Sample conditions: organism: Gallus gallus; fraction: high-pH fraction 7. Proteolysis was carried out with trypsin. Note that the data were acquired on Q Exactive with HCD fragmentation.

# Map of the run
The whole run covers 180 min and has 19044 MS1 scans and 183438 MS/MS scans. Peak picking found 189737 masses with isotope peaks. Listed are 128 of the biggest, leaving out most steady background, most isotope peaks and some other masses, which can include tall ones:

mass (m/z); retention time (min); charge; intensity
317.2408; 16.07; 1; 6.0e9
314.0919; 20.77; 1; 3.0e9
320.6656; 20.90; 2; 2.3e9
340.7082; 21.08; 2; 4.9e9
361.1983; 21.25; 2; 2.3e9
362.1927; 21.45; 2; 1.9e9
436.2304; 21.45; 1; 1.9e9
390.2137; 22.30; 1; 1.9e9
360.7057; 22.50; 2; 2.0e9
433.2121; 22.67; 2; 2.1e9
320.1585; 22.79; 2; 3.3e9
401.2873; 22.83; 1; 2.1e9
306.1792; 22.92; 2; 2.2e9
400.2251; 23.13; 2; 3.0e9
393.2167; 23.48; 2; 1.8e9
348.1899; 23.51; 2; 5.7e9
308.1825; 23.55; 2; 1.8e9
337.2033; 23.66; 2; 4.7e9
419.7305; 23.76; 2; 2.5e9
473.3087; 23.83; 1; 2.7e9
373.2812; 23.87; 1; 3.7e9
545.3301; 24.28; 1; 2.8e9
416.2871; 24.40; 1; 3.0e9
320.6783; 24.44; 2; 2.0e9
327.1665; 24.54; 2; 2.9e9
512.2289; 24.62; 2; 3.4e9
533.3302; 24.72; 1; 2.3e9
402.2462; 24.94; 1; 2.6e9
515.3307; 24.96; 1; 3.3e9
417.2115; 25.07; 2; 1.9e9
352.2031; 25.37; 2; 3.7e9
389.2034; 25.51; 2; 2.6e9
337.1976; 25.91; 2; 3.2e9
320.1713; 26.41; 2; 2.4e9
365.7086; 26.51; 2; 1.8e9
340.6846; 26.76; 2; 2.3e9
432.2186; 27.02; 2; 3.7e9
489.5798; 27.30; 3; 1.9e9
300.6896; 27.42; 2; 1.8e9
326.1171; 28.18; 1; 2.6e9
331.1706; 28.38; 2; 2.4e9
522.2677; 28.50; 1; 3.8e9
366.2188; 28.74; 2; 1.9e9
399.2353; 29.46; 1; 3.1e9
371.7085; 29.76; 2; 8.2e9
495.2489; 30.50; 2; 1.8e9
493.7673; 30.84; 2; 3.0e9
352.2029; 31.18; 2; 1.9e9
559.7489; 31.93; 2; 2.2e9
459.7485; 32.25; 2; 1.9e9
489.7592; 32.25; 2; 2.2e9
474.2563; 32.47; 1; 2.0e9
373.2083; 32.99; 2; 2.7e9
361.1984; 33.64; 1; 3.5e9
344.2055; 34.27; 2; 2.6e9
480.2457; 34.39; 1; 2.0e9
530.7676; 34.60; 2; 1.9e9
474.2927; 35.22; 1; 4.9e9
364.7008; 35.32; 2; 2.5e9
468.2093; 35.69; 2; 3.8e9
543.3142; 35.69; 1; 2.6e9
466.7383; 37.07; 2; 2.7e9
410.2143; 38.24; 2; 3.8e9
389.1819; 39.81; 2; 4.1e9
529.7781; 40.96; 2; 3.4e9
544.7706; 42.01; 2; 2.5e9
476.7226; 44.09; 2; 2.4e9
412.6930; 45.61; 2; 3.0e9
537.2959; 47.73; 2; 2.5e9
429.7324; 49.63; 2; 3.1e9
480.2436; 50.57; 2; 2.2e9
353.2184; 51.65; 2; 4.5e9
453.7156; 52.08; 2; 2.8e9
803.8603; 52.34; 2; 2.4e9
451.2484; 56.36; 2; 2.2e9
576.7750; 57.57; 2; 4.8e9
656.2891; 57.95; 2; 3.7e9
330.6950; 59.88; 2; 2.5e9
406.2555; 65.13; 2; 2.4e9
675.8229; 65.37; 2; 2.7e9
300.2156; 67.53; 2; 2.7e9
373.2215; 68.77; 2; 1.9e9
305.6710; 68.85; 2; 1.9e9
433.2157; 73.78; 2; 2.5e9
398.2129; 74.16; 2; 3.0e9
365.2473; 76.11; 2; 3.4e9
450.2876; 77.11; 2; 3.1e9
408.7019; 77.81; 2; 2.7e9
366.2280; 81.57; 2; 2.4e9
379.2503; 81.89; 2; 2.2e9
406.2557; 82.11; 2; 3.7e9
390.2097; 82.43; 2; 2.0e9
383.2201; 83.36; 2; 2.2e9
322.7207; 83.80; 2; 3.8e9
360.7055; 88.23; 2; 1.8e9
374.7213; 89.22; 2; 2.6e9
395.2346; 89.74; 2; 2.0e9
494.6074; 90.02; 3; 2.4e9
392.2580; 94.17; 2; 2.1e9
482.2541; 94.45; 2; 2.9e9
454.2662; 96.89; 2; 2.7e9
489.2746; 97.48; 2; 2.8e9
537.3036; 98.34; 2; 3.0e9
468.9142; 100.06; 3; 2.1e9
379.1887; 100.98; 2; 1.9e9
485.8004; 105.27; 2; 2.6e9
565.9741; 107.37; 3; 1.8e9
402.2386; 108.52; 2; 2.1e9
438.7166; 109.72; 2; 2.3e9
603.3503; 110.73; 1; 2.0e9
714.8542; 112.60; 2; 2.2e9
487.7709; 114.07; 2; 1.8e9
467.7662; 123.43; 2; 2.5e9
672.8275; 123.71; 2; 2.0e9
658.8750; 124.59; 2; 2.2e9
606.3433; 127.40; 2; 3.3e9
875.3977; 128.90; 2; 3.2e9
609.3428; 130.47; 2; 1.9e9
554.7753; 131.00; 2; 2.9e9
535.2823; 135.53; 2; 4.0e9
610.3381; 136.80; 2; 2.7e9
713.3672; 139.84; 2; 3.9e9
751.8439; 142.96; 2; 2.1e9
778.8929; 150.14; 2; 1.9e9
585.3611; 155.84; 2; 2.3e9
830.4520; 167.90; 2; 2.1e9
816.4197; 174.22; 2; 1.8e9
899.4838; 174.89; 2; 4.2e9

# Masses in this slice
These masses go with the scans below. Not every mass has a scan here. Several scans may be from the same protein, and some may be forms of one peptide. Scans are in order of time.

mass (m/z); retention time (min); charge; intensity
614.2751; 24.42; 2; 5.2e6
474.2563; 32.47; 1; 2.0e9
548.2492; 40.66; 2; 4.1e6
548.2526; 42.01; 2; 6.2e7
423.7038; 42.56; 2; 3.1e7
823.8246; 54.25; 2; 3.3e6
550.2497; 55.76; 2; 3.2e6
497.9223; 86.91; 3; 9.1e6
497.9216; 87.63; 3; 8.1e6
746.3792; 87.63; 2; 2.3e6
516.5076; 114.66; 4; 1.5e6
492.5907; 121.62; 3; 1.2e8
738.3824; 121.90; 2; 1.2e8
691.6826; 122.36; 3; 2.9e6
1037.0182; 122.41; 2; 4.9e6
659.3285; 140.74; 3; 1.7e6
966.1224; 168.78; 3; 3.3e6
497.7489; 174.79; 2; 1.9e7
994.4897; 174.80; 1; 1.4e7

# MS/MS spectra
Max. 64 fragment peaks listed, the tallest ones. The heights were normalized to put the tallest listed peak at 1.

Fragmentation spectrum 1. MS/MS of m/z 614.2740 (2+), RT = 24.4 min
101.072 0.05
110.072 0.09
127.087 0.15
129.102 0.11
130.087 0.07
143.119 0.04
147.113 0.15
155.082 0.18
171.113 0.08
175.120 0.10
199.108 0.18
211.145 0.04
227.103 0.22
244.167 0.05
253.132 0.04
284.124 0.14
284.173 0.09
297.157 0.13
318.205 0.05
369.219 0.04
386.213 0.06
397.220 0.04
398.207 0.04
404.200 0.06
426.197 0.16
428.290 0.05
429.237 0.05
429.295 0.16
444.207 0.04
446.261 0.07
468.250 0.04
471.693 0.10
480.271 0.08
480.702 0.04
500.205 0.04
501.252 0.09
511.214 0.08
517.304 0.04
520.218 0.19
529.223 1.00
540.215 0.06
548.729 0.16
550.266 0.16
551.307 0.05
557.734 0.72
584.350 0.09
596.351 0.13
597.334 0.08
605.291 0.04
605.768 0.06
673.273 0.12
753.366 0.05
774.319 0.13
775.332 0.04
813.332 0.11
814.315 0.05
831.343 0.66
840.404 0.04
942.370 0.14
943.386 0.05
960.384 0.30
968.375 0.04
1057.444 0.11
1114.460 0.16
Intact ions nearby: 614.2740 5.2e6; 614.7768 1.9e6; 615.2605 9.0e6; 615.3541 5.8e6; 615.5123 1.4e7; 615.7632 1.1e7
Putative IDs:
1. IGPEGTDNC(+57.02)HK	99%
From: Catenin beta like 1 (CTNNBL1, A0A8V0YTB7)
Interpreted peaks: y1 147.113; y2 284.173; y3 444.207; y5 673.273; y6 774.319; y7 831.343; y8 960.384; y8^2+ 480.702; y9 1057.444; y9^2+ 529.223; y10 1114.460; y10^2+ 557.734; b2 171.113; y1-18 129.102; y1-17 130.087; y7-18 813.332; y7-17 814.315; y8-18 942.370; y8-18^2+ 471.693; y9-18^2+ 520.218; y10-18^2+ 548.729; a2 143.119; prec-17^2+ 605.768; int(GP-28) 127.087; int(GP) 155.082; int(PE-28) 199.108; int(PE) 227.103; int(GPE) 284.124; immonium H 110.072

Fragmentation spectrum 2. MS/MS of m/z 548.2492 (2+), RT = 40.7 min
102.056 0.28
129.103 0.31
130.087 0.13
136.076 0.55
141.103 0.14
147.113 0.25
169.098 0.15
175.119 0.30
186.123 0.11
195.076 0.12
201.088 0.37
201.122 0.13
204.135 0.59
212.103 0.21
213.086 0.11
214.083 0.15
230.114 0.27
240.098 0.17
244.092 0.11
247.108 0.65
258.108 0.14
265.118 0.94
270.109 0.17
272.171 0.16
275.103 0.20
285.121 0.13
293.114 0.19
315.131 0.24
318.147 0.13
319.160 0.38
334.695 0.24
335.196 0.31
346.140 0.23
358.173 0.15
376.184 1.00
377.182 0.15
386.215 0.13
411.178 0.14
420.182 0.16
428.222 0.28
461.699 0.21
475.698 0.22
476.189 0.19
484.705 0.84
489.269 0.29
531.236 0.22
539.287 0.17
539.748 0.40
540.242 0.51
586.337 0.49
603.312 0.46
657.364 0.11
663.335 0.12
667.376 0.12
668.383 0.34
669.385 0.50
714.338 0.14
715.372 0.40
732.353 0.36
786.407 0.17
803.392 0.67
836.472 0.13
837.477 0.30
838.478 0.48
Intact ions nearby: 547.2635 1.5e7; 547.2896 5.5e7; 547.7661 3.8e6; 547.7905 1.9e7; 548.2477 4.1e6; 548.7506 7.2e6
Putative IDs:
1. EYAENIGDGK	99%
From: Catenin beta like 1 (CTNNBL1, A0A8V0YTB7)
Interpreted peaks: y1 147.113; y2 204.135; y3 319.160; y4 376.184; y5 489.269; y6 603.312; y7 732.353; y8 803.392; b2 293.114; y1-18 129.103; y1-17 130.087; y2-18 186.123; y4-18 358.173; y7-18 714.338; b2-18 275.103; b3-18 346.140; a1 102.056; a2 265.118; int(AEN) 315.131; immonium Y 136.076

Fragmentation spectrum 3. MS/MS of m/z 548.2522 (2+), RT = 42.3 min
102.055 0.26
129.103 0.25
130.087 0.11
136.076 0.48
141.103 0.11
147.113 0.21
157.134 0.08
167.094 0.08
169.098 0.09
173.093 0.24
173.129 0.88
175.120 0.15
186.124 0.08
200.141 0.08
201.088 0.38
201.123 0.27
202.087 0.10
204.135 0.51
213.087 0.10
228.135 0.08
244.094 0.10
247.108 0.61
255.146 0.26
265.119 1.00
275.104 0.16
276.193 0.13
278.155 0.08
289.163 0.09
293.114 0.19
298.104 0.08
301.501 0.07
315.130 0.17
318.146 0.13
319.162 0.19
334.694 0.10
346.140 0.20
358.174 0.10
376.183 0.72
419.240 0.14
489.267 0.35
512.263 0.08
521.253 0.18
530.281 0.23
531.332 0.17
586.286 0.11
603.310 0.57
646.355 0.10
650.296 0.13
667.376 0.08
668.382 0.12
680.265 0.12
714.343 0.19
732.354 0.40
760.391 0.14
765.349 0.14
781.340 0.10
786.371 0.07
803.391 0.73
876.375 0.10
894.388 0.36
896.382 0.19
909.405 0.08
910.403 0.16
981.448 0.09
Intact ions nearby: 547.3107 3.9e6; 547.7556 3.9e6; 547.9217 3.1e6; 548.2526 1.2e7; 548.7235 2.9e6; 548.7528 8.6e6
The same precursor as scan 2, but 2 min later. Shared peaks include scan 2's y1, y2, y3, y4, y5, y6, y7 and y8.
Putative IDs:
1. EYAENIGDGK	99%
From: Catenin beta like 1 (CTNNBL1, A0A8V0YTB7)
Interpreted peaks: y1 147.113; y2 204.135; y3 319.162; y4 376.183; y5 489.267; y6 603.310; y7 732.354; y8 803.391; b2 293.114; y1-18 129.103; y1-17 130.087; y2-18 186.124; y4-18 358.174; y6-17 586.286; y7-18 714.343; y8-17 786.371; b2-18 275.104; b3-18 346.140; a1 102.055; a2 265.119; int(AE-28) 173.093; int(NI-28) 200.141; int(AE) 201.088; int(NI) 228.135; int(EN) 244.094; int(AEN) 315.130; immonium Y 136.076

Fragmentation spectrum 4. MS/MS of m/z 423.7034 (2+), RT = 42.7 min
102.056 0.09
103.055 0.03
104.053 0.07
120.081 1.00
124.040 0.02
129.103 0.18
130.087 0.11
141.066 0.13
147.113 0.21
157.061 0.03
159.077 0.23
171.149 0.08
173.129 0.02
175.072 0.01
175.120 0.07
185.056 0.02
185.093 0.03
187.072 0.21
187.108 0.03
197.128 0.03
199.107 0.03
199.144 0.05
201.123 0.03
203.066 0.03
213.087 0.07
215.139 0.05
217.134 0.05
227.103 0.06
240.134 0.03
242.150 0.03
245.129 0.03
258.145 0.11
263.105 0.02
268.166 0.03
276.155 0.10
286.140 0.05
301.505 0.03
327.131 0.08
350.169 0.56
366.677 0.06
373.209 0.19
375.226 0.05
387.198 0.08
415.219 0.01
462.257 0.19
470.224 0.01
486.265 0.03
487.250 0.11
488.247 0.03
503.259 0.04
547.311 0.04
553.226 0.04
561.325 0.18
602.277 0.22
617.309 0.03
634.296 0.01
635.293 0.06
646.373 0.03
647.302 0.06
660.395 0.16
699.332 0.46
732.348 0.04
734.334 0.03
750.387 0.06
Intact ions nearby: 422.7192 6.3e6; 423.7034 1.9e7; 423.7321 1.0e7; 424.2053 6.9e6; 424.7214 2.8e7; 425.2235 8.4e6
Putative IDs:
1. FPDNPEK	99%
From: Catenin beta like 1 (CTNNBL1, A0A8V0YTB7)
Interpreted peaks: y1 147.113; y2 276.155; y3 373.209; y4 487.250; y5 602.277; y6 699.332; y6^2+ 350.169; b2 245.129; y1-18 129.103; y1-17 130.087; y2-18 258.145; y4-17 470.224; a2 217.134; int(PD-28) 185.093; int(PE-28) 199.107; int(PD) 213.087; int(PE) 227.103; int(PDN) 327.131; int(PDNPE) 553.226; immonium E 102.056; immonium F 120.081

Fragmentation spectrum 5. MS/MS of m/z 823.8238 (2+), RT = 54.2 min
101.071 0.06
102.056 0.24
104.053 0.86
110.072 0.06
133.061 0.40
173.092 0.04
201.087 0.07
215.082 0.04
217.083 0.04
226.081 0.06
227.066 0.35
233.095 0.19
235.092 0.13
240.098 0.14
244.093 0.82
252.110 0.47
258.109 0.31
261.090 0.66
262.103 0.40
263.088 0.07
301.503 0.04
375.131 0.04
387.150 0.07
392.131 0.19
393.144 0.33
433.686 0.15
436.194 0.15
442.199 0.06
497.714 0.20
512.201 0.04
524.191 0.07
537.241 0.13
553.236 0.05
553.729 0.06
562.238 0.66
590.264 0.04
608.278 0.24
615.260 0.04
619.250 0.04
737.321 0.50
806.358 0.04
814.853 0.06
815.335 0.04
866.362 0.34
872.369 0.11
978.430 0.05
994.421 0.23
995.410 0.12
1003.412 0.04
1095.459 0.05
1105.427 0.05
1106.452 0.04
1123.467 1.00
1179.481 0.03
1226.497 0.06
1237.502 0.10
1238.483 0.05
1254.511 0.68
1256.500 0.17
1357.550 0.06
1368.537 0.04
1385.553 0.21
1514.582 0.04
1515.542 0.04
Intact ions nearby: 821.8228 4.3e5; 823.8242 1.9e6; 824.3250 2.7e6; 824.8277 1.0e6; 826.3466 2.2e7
Putative IDs:
1. HNPSTAEEQEMMEN	99%
From: Catenin beta like 1 (CTNNBL1, A0A8V0YTB7)
Interpreted peaks: y1 133.061; y2 262.103; y3 393.144; y4 524.191; b2 252.110; b4 436.194; b5 537.241; b6 608.278; b7 737.321; b8 866.362; b8^2+ 433.686; b9 994.421; b9^2+ 497.714; b10 1123.467; b10^2+ 562.238; b11 1254.511; b12 1385.553; b13 1514.582; y2-18 244.093; y3-18 375.131; b6-18 590.264; b10-17 1106.452; b10-18^2+ 553.236; b10-17^2+ 553.729; b11-17^2+ 619.250; b12-17 1368.537; a12 1357.550; int(TA) 173.092; int(AE) 201.087; int(EM-28) 233.095; int(MM-28) 235.092; int(EQ-18) 240.098; int(EQ) 258.109; int(EM) 261.090; int(MM) 263.088; int(EEQ) 387.150; int(EMM) 392.131; int(PSTAEE) 615.260; immonium Q 101.071; immonium E 102.056; immonium M 104.053; immonium H 110.072

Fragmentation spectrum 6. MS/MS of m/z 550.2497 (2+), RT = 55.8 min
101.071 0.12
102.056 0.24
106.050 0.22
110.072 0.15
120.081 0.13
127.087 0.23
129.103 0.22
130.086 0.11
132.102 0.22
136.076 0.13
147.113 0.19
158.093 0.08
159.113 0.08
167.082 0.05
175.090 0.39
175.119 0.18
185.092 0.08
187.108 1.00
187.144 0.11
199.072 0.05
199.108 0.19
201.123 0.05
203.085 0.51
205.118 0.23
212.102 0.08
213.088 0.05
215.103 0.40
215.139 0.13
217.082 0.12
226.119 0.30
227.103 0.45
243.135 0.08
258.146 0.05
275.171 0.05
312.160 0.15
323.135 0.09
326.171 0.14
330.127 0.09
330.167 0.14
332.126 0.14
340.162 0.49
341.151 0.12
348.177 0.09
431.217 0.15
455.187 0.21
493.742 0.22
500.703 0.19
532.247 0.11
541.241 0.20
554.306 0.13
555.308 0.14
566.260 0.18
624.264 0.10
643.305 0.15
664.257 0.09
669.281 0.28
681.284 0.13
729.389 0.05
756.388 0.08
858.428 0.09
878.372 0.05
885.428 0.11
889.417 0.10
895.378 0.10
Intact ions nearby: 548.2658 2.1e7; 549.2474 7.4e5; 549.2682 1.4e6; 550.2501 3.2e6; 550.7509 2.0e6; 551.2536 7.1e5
Putative IDs:
1. DVDPQNPEVS	98%
From: Isoamyl acetate-hydrolyzing esterase 1 homolog (IAH1, A0A8V0XIU4)
Interpreted peaks: y1 106.050; y2 205.118; y4 431.217; b2 215.103; b3 330.127; b6 669.281; b8 895.378; a2 187.108; prec-18^2+ 541.241; int(PEV) 326.171; int(PQN) 340.162; int(DPQN) 455.187; int(PQNPE) 566.260; immonium Q 101.071; immonium E 102.056

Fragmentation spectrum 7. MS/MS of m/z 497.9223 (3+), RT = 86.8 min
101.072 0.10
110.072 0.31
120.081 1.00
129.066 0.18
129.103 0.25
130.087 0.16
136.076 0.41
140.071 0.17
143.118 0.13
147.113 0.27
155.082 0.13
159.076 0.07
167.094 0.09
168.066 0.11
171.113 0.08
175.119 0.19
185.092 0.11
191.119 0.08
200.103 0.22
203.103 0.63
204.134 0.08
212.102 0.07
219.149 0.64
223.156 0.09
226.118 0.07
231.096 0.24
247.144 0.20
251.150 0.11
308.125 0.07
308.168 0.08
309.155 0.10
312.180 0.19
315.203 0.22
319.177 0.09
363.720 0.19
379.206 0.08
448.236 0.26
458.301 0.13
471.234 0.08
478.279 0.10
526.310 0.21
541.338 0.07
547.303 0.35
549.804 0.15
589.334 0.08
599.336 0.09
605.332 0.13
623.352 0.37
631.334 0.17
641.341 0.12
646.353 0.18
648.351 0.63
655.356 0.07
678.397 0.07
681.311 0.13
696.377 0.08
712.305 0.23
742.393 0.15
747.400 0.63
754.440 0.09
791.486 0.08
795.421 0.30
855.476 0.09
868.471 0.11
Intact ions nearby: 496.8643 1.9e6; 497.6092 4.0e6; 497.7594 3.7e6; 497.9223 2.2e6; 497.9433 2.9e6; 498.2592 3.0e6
Putative IDs:
1. TEYGSVLHM(+15.99)PTLK	99%
From: Pleiotropic regulator 1 (PLRG1, A0A1L1RM96)
Interpreted peaks: y1 147.113; y4 458.301; y5 605.332; y6 742.393; y7 855.476; y10^2+ 549.804; y11^2+ 631.334; b2 231.096; y1-18 129.103; y1-17 130.087; y5-64 541.338; y6-64 678.397; y11-64^2+ 599.336; a2 203.103; int(YGS) 308.125; immonium H 110.072; immonium Y 136.076
Looks chimeric with: AGAFTVIC(+57.02)R, charge 2, m/z 497.76; its peaks: b2 129.066; y1 175.119; b3 200.103; y3 448.236; y4 547.303; y5 648.351; y6 795.421

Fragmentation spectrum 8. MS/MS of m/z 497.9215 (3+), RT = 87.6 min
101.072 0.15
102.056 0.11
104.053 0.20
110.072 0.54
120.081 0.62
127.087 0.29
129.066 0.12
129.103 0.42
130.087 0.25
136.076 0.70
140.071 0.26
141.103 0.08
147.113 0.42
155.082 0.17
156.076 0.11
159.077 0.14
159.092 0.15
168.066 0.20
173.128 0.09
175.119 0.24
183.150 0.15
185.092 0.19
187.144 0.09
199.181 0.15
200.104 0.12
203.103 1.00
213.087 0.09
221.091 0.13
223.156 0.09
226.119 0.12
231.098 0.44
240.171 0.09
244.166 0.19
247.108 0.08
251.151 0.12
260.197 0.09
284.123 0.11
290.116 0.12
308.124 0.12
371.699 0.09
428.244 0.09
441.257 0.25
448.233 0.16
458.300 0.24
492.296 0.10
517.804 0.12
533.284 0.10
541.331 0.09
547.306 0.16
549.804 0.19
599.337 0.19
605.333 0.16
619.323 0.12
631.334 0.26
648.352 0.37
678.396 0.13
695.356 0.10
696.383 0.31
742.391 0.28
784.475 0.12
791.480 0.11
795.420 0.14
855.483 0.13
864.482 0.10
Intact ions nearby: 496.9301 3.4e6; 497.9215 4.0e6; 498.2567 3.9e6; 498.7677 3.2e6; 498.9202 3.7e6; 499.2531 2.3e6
The same precursor as scan 7. Recurring here: scan 7's b2, y1, y4, y5, y6, y7, y10^2+ and y11^2+.
Putative IDs:
1. TEYGSVLHM(+15.99)PTLK	99%
From: Pleiotropic regulator 1 (PLRG1, A0A1L1RM96)
Interpreted peaks: y1 147.113; y2 260.197; y4 458.300; y5 605.333; y6 742.391; y6^2+ 371.699; y7 855.483; y7^2+ 428.244; y10^2+ 549.804; y11^2+ 631.334; b2 231.098; y1-18 129.103; y1-17 130.087; y5-64 541.331; y6-64 678.396; y7-64 791.480; y10-64^2+ 517.804; y11-64^2+ 599.337; b2-18 213.087; a2 203.103; int(YG) 221.091; int(LH-28) 223.156; int(LH) 251.151; int(YGS-18) 290.116; int(YGS) 308.124; immonium E 102.056; immonium M 104.053; immonium H 110.072; immonium Y 136.076

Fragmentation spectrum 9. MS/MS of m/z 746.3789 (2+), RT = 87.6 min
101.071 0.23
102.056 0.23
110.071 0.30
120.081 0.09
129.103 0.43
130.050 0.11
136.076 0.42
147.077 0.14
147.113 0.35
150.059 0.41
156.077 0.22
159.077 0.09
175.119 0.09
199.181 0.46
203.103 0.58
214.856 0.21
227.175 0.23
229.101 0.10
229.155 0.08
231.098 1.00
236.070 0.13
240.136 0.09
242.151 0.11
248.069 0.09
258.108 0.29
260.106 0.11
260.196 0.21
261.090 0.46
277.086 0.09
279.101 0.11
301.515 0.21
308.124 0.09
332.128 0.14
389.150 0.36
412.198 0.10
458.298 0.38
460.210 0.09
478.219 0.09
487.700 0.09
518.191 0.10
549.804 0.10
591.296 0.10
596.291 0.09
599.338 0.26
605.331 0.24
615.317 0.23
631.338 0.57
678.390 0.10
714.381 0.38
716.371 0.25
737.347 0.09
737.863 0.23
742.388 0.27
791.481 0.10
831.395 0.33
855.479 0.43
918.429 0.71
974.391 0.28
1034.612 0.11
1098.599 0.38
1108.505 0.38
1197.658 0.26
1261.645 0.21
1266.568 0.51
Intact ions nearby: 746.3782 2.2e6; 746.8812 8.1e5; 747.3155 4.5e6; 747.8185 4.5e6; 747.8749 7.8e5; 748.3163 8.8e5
The same neutral mass as scan 8, in a different charge state and at about the same time. Recurring here: scan 8's y1, y2, y4, y5, y6, y7, y10^2+ and y11^2+.
Putative IDs:
1. TEYGSVLHM(+15.99)PTLK	99%
From: Pleiotropic regulator 1 (PLRG1, A0A1L1RM96)
Interpreted peaks: y1 147.113; y2 260.196; y4 458.298; y5 605.331; y6 742.388; y7 855.479; y10 1098.599; y10^2+ 549.804; y11 1261.645; y11^2+ 631.338; b2 231.098; y1-18 129.103; y6-64 678.390; y7-64 791.481; y11-64 1197.658; y11-64^2+ 599.338; a2 203.103; prec-64^2+ 714.381; prec-17^2+ 737.863; int(YGS) 308.124; immonium E 102.056; immonium H 110.071; immonium Y 136.076

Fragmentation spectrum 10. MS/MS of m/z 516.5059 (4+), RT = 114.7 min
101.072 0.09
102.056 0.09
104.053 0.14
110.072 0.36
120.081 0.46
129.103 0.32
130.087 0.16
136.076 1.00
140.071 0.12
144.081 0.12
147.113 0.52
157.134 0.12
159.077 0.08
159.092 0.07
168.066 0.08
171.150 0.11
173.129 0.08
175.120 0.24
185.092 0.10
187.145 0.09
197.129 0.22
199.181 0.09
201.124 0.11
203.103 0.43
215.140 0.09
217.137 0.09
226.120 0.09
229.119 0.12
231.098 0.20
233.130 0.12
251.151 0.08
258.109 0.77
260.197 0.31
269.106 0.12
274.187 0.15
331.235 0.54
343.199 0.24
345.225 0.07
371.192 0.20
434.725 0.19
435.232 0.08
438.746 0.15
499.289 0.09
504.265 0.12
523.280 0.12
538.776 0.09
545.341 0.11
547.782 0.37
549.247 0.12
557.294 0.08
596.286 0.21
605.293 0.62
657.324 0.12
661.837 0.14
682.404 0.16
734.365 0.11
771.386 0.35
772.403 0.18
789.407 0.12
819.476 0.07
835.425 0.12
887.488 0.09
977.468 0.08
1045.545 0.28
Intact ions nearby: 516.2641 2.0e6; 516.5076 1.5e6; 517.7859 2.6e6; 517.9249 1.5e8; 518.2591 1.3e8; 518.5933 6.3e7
Putative IDs:
1. TEYGSVLHMPTLK(+57.02)ENMR	40%
2. anything else	60%
From: Pleiotropic regulator 1 (PLRG1, A0A1L1RM96), if the peptide is right
Interpreted peaks: y1 175.120; y4 549.247; y5 734.365; y8 1045.545; y8^2+ 523.280; y10^2+ 657.324; y14^2+ 835.425; y14^3+ 557.294; b2 231.098; a2 203.103; immonium E 102.056; immonium M 104.053; immonium H 110.072; immonium Y 136.076

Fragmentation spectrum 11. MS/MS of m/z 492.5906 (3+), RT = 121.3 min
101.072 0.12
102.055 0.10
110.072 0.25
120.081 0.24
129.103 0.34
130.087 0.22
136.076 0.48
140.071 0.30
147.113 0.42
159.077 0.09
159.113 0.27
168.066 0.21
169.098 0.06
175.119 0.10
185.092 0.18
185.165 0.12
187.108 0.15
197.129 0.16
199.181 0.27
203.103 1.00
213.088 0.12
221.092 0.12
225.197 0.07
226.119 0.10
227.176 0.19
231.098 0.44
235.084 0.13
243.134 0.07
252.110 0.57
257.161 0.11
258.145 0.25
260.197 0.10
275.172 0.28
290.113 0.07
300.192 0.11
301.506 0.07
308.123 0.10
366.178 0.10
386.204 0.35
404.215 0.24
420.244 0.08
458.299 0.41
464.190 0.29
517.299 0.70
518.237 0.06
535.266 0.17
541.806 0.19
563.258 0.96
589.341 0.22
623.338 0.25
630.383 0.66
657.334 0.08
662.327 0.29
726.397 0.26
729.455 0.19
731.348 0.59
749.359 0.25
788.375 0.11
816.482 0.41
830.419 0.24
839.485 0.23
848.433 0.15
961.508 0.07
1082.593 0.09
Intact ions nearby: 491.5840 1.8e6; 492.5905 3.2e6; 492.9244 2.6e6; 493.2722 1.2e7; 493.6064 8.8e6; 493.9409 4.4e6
Relative to scan 8, the neutral mass is about 15.99 Da lighter. Recurring here: that scan's b2, y1, y2 and y4. Shifted by that mass, divided by the ion's charge: scan 8's y5 to 589.341, y6 to 726.397, y7 to 839.485, y7^2+ to 420.244, y10^2+ to 541.806.
Putative IDs:
1. TEYGSVLHMPTLK	99%
From: Pleiotropic regulator 1 (PLRG1, A0A1L1RM96)
Interpreted peaks: y1 147.113; y2 260.197; y4 458.299; y5 589.341; y6 726.397; y7 839.485; y7^2+ 420.244; y10^2+ 541.806; y11^2+ 623.338; b2 231.098; y1-18 129.103; y1-17 130.087; b2-18 213.088; a2 203.103; int(YGS-18) 290.113; int(SVL) 300.192; int(YGS) 308.123; immonium E 102.055; immonium H 110.072; immonium Y 136.076

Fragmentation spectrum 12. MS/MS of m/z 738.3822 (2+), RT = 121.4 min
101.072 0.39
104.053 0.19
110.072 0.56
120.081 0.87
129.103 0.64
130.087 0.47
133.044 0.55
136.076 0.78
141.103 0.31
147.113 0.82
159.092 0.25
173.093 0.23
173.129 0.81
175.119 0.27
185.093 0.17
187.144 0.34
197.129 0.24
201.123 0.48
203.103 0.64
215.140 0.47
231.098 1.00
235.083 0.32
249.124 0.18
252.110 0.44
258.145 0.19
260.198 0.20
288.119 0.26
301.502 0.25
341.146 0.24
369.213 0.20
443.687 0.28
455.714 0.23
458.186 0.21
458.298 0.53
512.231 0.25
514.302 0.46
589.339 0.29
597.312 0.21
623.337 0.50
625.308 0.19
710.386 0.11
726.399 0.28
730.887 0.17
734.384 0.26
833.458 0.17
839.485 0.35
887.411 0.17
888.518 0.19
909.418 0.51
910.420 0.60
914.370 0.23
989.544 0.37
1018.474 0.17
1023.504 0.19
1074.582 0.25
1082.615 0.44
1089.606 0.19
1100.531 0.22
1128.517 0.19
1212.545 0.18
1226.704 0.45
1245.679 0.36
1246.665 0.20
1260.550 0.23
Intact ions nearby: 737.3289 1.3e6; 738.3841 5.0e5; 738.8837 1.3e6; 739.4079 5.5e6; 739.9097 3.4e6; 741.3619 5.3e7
The same neutral mass as scan 11, at another charge and at about the same time. Recurring here: scan 11's b2, y1, y2, y4, y5, y6, y7 and y11^2+.
Putative IDs:
1. TEYGSVLHMPTLK	99%
From: Pleiotropic regulator 1 (PLRG1, A0A1L1RM96)
Interpreted peaks: y1 147.113; y2 260.198; y4 458.298; y5 589.339; y6 726.399; y7 839.485; y10 1082.615; y11 1245.679; y11^2+ 623.337; b2 231.098; b9 1018.474; y1-18 129.103; y1-17 130.087; a2 203.103; immonium M 104.053; immonium H 110.072; immonium Y 136.076

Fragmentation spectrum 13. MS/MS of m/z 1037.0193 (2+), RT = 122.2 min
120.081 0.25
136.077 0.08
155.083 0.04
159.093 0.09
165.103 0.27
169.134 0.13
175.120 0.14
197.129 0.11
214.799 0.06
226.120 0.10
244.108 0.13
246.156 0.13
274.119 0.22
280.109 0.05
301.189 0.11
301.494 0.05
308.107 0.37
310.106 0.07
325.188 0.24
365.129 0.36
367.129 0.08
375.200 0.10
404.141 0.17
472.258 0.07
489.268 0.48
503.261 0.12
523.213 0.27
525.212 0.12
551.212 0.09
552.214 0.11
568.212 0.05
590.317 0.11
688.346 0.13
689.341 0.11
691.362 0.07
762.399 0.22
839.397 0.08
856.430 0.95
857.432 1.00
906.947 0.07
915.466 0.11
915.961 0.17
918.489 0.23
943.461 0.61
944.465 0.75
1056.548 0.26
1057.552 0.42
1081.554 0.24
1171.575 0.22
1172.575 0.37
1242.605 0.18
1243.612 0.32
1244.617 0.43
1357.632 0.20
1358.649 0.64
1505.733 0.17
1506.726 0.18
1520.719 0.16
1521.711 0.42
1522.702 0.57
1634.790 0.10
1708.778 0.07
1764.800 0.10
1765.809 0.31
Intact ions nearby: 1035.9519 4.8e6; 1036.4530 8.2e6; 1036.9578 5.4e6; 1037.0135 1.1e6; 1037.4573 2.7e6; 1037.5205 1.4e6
Putative IDs:
1. ATAPVQFNYYGVATTPASSK	99%
From: BRO1 domain-containing protein BROX (BROX, E1BY06)
Interpreted peaks: y5 489.268; y6 590.317; y7 691.362; y8 762.399; y10 918.489; y11 1081.554; y12 1244.617; y13 1358.649; y14 1505.733; y17^2+ 915.466; y17-17^2+ 906.947; b2-18 155.083; b3-18 226.120; int(PVQ) 325.188; int(PVQF) 472.258; immonium F 120.081; immonium Y 136.077; y17^2+ isotope 915.961; y14 isotope 1506.726
Looks chimeric with: FC(+57.02)GWYDADLSPAGQQEAR, charge 2, m/z 1035.95; its peaks: y1 175.120; y2 246.156; b2 308.107; b3 365.129; y3 375.200; y4 503.261; b4 551.212; y8 856.430; y9 943.461; y10 1056.548; y11 1171.575; y12 1242.605; y13 1357.632

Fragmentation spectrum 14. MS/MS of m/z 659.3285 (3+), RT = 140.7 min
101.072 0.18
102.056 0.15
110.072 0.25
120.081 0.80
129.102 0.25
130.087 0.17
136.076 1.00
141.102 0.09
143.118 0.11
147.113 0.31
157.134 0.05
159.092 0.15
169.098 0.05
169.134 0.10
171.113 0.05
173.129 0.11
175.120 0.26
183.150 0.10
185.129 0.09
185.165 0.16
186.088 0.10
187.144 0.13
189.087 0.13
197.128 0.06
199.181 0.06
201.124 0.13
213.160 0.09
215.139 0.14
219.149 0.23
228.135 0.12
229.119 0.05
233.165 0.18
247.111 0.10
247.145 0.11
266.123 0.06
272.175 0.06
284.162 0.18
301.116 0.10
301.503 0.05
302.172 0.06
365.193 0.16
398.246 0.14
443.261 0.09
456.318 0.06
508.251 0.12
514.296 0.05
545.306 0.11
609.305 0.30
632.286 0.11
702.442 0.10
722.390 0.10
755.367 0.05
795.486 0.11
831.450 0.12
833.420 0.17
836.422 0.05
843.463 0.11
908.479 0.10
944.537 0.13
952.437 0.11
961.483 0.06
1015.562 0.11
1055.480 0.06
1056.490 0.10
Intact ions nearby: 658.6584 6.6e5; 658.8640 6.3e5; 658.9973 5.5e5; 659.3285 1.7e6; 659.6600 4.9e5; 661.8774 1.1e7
Putative IDs:
1. QHVPLEEYAANLTSM(+15.99)VR with an M+2 precursor	80%
2. QHVPLEEYAAN(+0.98)LTSM(+15.99)VR with an M+1 precursor	5%
From: Isoamyl acetate-hydrolyzing esterase 1 homolog (IAH1, A0A8V0XIU4)
Interpreted peaks (best match): y1 175.120; y4 508.251; y5 609.305; y6 722.390; y7 836.422; b2 266.123; b3 365.193; b7 833.420; y5-64 545.306; y9-17 961.483; a1 101.072; int(LTS-18) 284.162; int(LTS) 302.172; immonium E 102.056; immonium H 110.072; immonium Y 136.076

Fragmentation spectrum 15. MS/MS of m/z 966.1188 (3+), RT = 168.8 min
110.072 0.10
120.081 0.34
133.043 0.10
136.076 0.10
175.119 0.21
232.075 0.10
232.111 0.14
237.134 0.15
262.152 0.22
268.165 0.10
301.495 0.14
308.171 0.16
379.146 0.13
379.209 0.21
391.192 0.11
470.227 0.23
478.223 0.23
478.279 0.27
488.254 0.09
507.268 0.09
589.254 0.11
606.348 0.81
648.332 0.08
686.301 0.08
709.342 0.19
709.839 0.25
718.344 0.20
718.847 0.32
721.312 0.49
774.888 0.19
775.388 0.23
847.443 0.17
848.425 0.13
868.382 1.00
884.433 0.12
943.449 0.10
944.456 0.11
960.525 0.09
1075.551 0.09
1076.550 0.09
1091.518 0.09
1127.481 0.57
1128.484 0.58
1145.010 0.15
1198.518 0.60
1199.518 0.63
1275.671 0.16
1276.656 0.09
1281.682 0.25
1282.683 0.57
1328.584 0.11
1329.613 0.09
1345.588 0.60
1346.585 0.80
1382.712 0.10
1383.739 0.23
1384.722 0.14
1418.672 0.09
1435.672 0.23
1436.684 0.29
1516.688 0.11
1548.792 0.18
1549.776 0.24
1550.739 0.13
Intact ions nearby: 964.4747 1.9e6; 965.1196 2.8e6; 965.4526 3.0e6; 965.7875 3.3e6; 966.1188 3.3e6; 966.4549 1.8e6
Putative IDs:
1. VHAAVQPGSLDSESGIFAC(+57.02)VFDQSESR with an M+3 precursor	99%
From: Pleiotropic regulator 1 (PLRG1, A0A1L1RM96)
Interpreted peaks: y1 175.119; y2 262.152; y3 391.192; y4 478.223; y6 721.312; y7 868.382; y9 1127.481; y10 1198.518; y11 1345.588; b2 237.134; b3 308.171; b4 379.209; b5 478.279; b9 847.443; b10 960.525; b11 1075.551; b15 1435.672; b15^2+ 718.344; b16^2+ 774.888; b17^2+ 848.425; y5-17 589.254; b15-18^2+ 709.342; b15-17^2+ 709.839; int(AC(+57.02)) 232.075; int(FAC(+57.02)) 379.146; int(PGSLD) 470.227; immonium H 110.072; immonium F 120.081; immonium C(cam) 133.043; b15^2+ isotope 718.847; b16^2+ isotope 775.388; b11 isotope 1076.550; y9 isotope 1128.484; y10 isotope 1199.518; y11 isotope 1346.585; b15 isotope 1436.684

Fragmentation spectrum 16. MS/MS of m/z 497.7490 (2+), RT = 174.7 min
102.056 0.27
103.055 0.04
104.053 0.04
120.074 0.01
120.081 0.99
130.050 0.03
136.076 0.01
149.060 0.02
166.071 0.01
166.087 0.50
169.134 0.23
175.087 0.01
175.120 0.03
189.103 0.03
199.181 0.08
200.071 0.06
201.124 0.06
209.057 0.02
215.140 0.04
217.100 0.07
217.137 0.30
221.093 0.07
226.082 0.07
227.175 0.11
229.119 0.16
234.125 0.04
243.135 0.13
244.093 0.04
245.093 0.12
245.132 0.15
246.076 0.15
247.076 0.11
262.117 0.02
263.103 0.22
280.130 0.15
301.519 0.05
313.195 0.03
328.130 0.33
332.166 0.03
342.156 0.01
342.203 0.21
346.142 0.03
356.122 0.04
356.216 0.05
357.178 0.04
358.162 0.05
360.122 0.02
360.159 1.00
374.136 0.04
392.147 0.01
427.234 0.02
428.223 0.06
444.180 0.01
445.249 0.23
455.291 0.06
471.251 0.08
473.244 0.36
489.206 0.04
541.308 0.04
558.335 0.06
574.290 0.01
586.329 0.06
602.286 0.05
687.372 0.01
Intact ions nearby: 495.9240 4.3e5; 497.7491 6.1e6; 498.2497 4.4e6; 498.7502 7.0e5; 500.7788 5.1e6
Putative IDs:
1. IMDLLENF	99%
From: Catenin beta like 1 (CTNNBL1, A0A8V0YTB7)
Interpreted peaks: y1 166.087; y2 280.130; b2 245.132; b3 360.159; b4 473.244; b5 586.329; y2-18 262.117; y2-17 263.103; y3-17 392.147; a2 217.137; a3 332.166; a4 445.249; a5 558.335; int(LL-28) 199.181; int(DL-28) 201.124; int(LE-28) 215.140; int(EN-18) 226.082; int(LL) 227.175; int(DL) 229.119; int(LE) 243.135; int(EN) 244.093; int(MD) 247.076; int(DLL) 342.203; int(LLE) 356.216; int(LEN) 357.178; immonium E 102.056; immonium M 104.053; immonium F 120.081

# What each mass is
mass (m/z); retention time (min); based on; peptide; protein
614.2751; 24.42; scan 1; IGPEGTDNC(+57.02)HK; CTNNBL1
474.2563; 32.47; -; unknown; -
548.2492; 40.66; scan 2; EYAENIGDGK; CTNNBL1
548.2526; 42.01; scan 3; EYAENIGDGK; CTNNBL1
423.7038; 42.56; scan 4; FPDNPEK; CTNNBL1
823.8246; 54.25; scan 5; HNPSTAEEQEMMEN; CTNNBL1
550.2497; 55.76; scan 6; DVDPQNPEVS; IAH1
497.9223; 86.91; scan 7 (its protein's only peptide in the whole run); TEYGSVLHM(+15.99)PTLK; PLRG1 (rests on one peptide)
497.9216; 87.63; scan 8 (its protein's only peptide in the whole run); TEYGSVLHM(+15.99)PTLK; PLRG1 (rests on one peptide)
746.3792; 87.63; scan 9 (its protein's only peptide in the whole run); TEYGSVLHM(+15.99)PTLK; PLRG1 (rests on one peptide)
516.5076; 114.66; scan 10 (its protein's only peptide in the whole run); TEYGSVLHMPTLK(+57.02)ENMR (only a guess); PLRG1, if the peptide is right (rests on one peptide)
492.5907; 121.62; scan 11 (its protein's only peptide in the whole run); TEYGSVLHMPTLK; PLRG1 (rests on one peptide)
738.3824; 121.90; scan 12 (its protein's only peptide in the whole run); TEYGSVLHMPTLK; PLRG1 (rests on one peptide)
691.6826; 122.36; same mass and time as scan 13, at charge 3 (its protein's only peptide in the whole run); ATAPVQFNYYGVATTPASSK; BROX (rests on one peptide)
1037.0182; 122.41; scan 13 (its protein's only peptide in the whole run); ATAPVQFNYYGVATTPASSK; BROX (rests on one peptide)
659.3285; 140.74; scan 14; QHVPLEEYAANLTSM(+15.99)VR with an M+2 precursor (uncertain); IAH1
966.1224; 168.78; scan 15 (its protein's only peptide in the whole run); VHAAVQPGSLDSESGIFAC(+57.02)VFDQSESR with an M+3 precursor; PLRG1 (rests on one peptide)
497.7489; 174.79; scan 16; IMDLLENF; CTNNBL1
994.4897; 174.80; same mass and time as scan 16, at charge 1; IMDLLENF; CTNNBL1

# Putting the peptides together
- Scans 1, 2, 3, 4, 5 and 16: 5 peptides of Catenin beta like 1 (CTNNBL1, A0A8V0YTB7). These scans cover residues 103-109, 305-318, 368-378, 541-550 and 562-569 of its 569 residues.
- Scans 6 and 14: 2 peptides of Isoamyl acetate-hydrolyzing esterase 1 homolog (IAH1, A0A8V0XIU4). These scans cover residues 166-182 and 298-307 of its 315 residues.
- Scans 7, 8, 9, 11, 12 and 15: 2 peptides of Pleiotropic regulator 1 (PLRG1, A0A1L1RM96). These scans cover residues 50-62 and 452-478 of its 516 residues. Scan 10 may belong here too.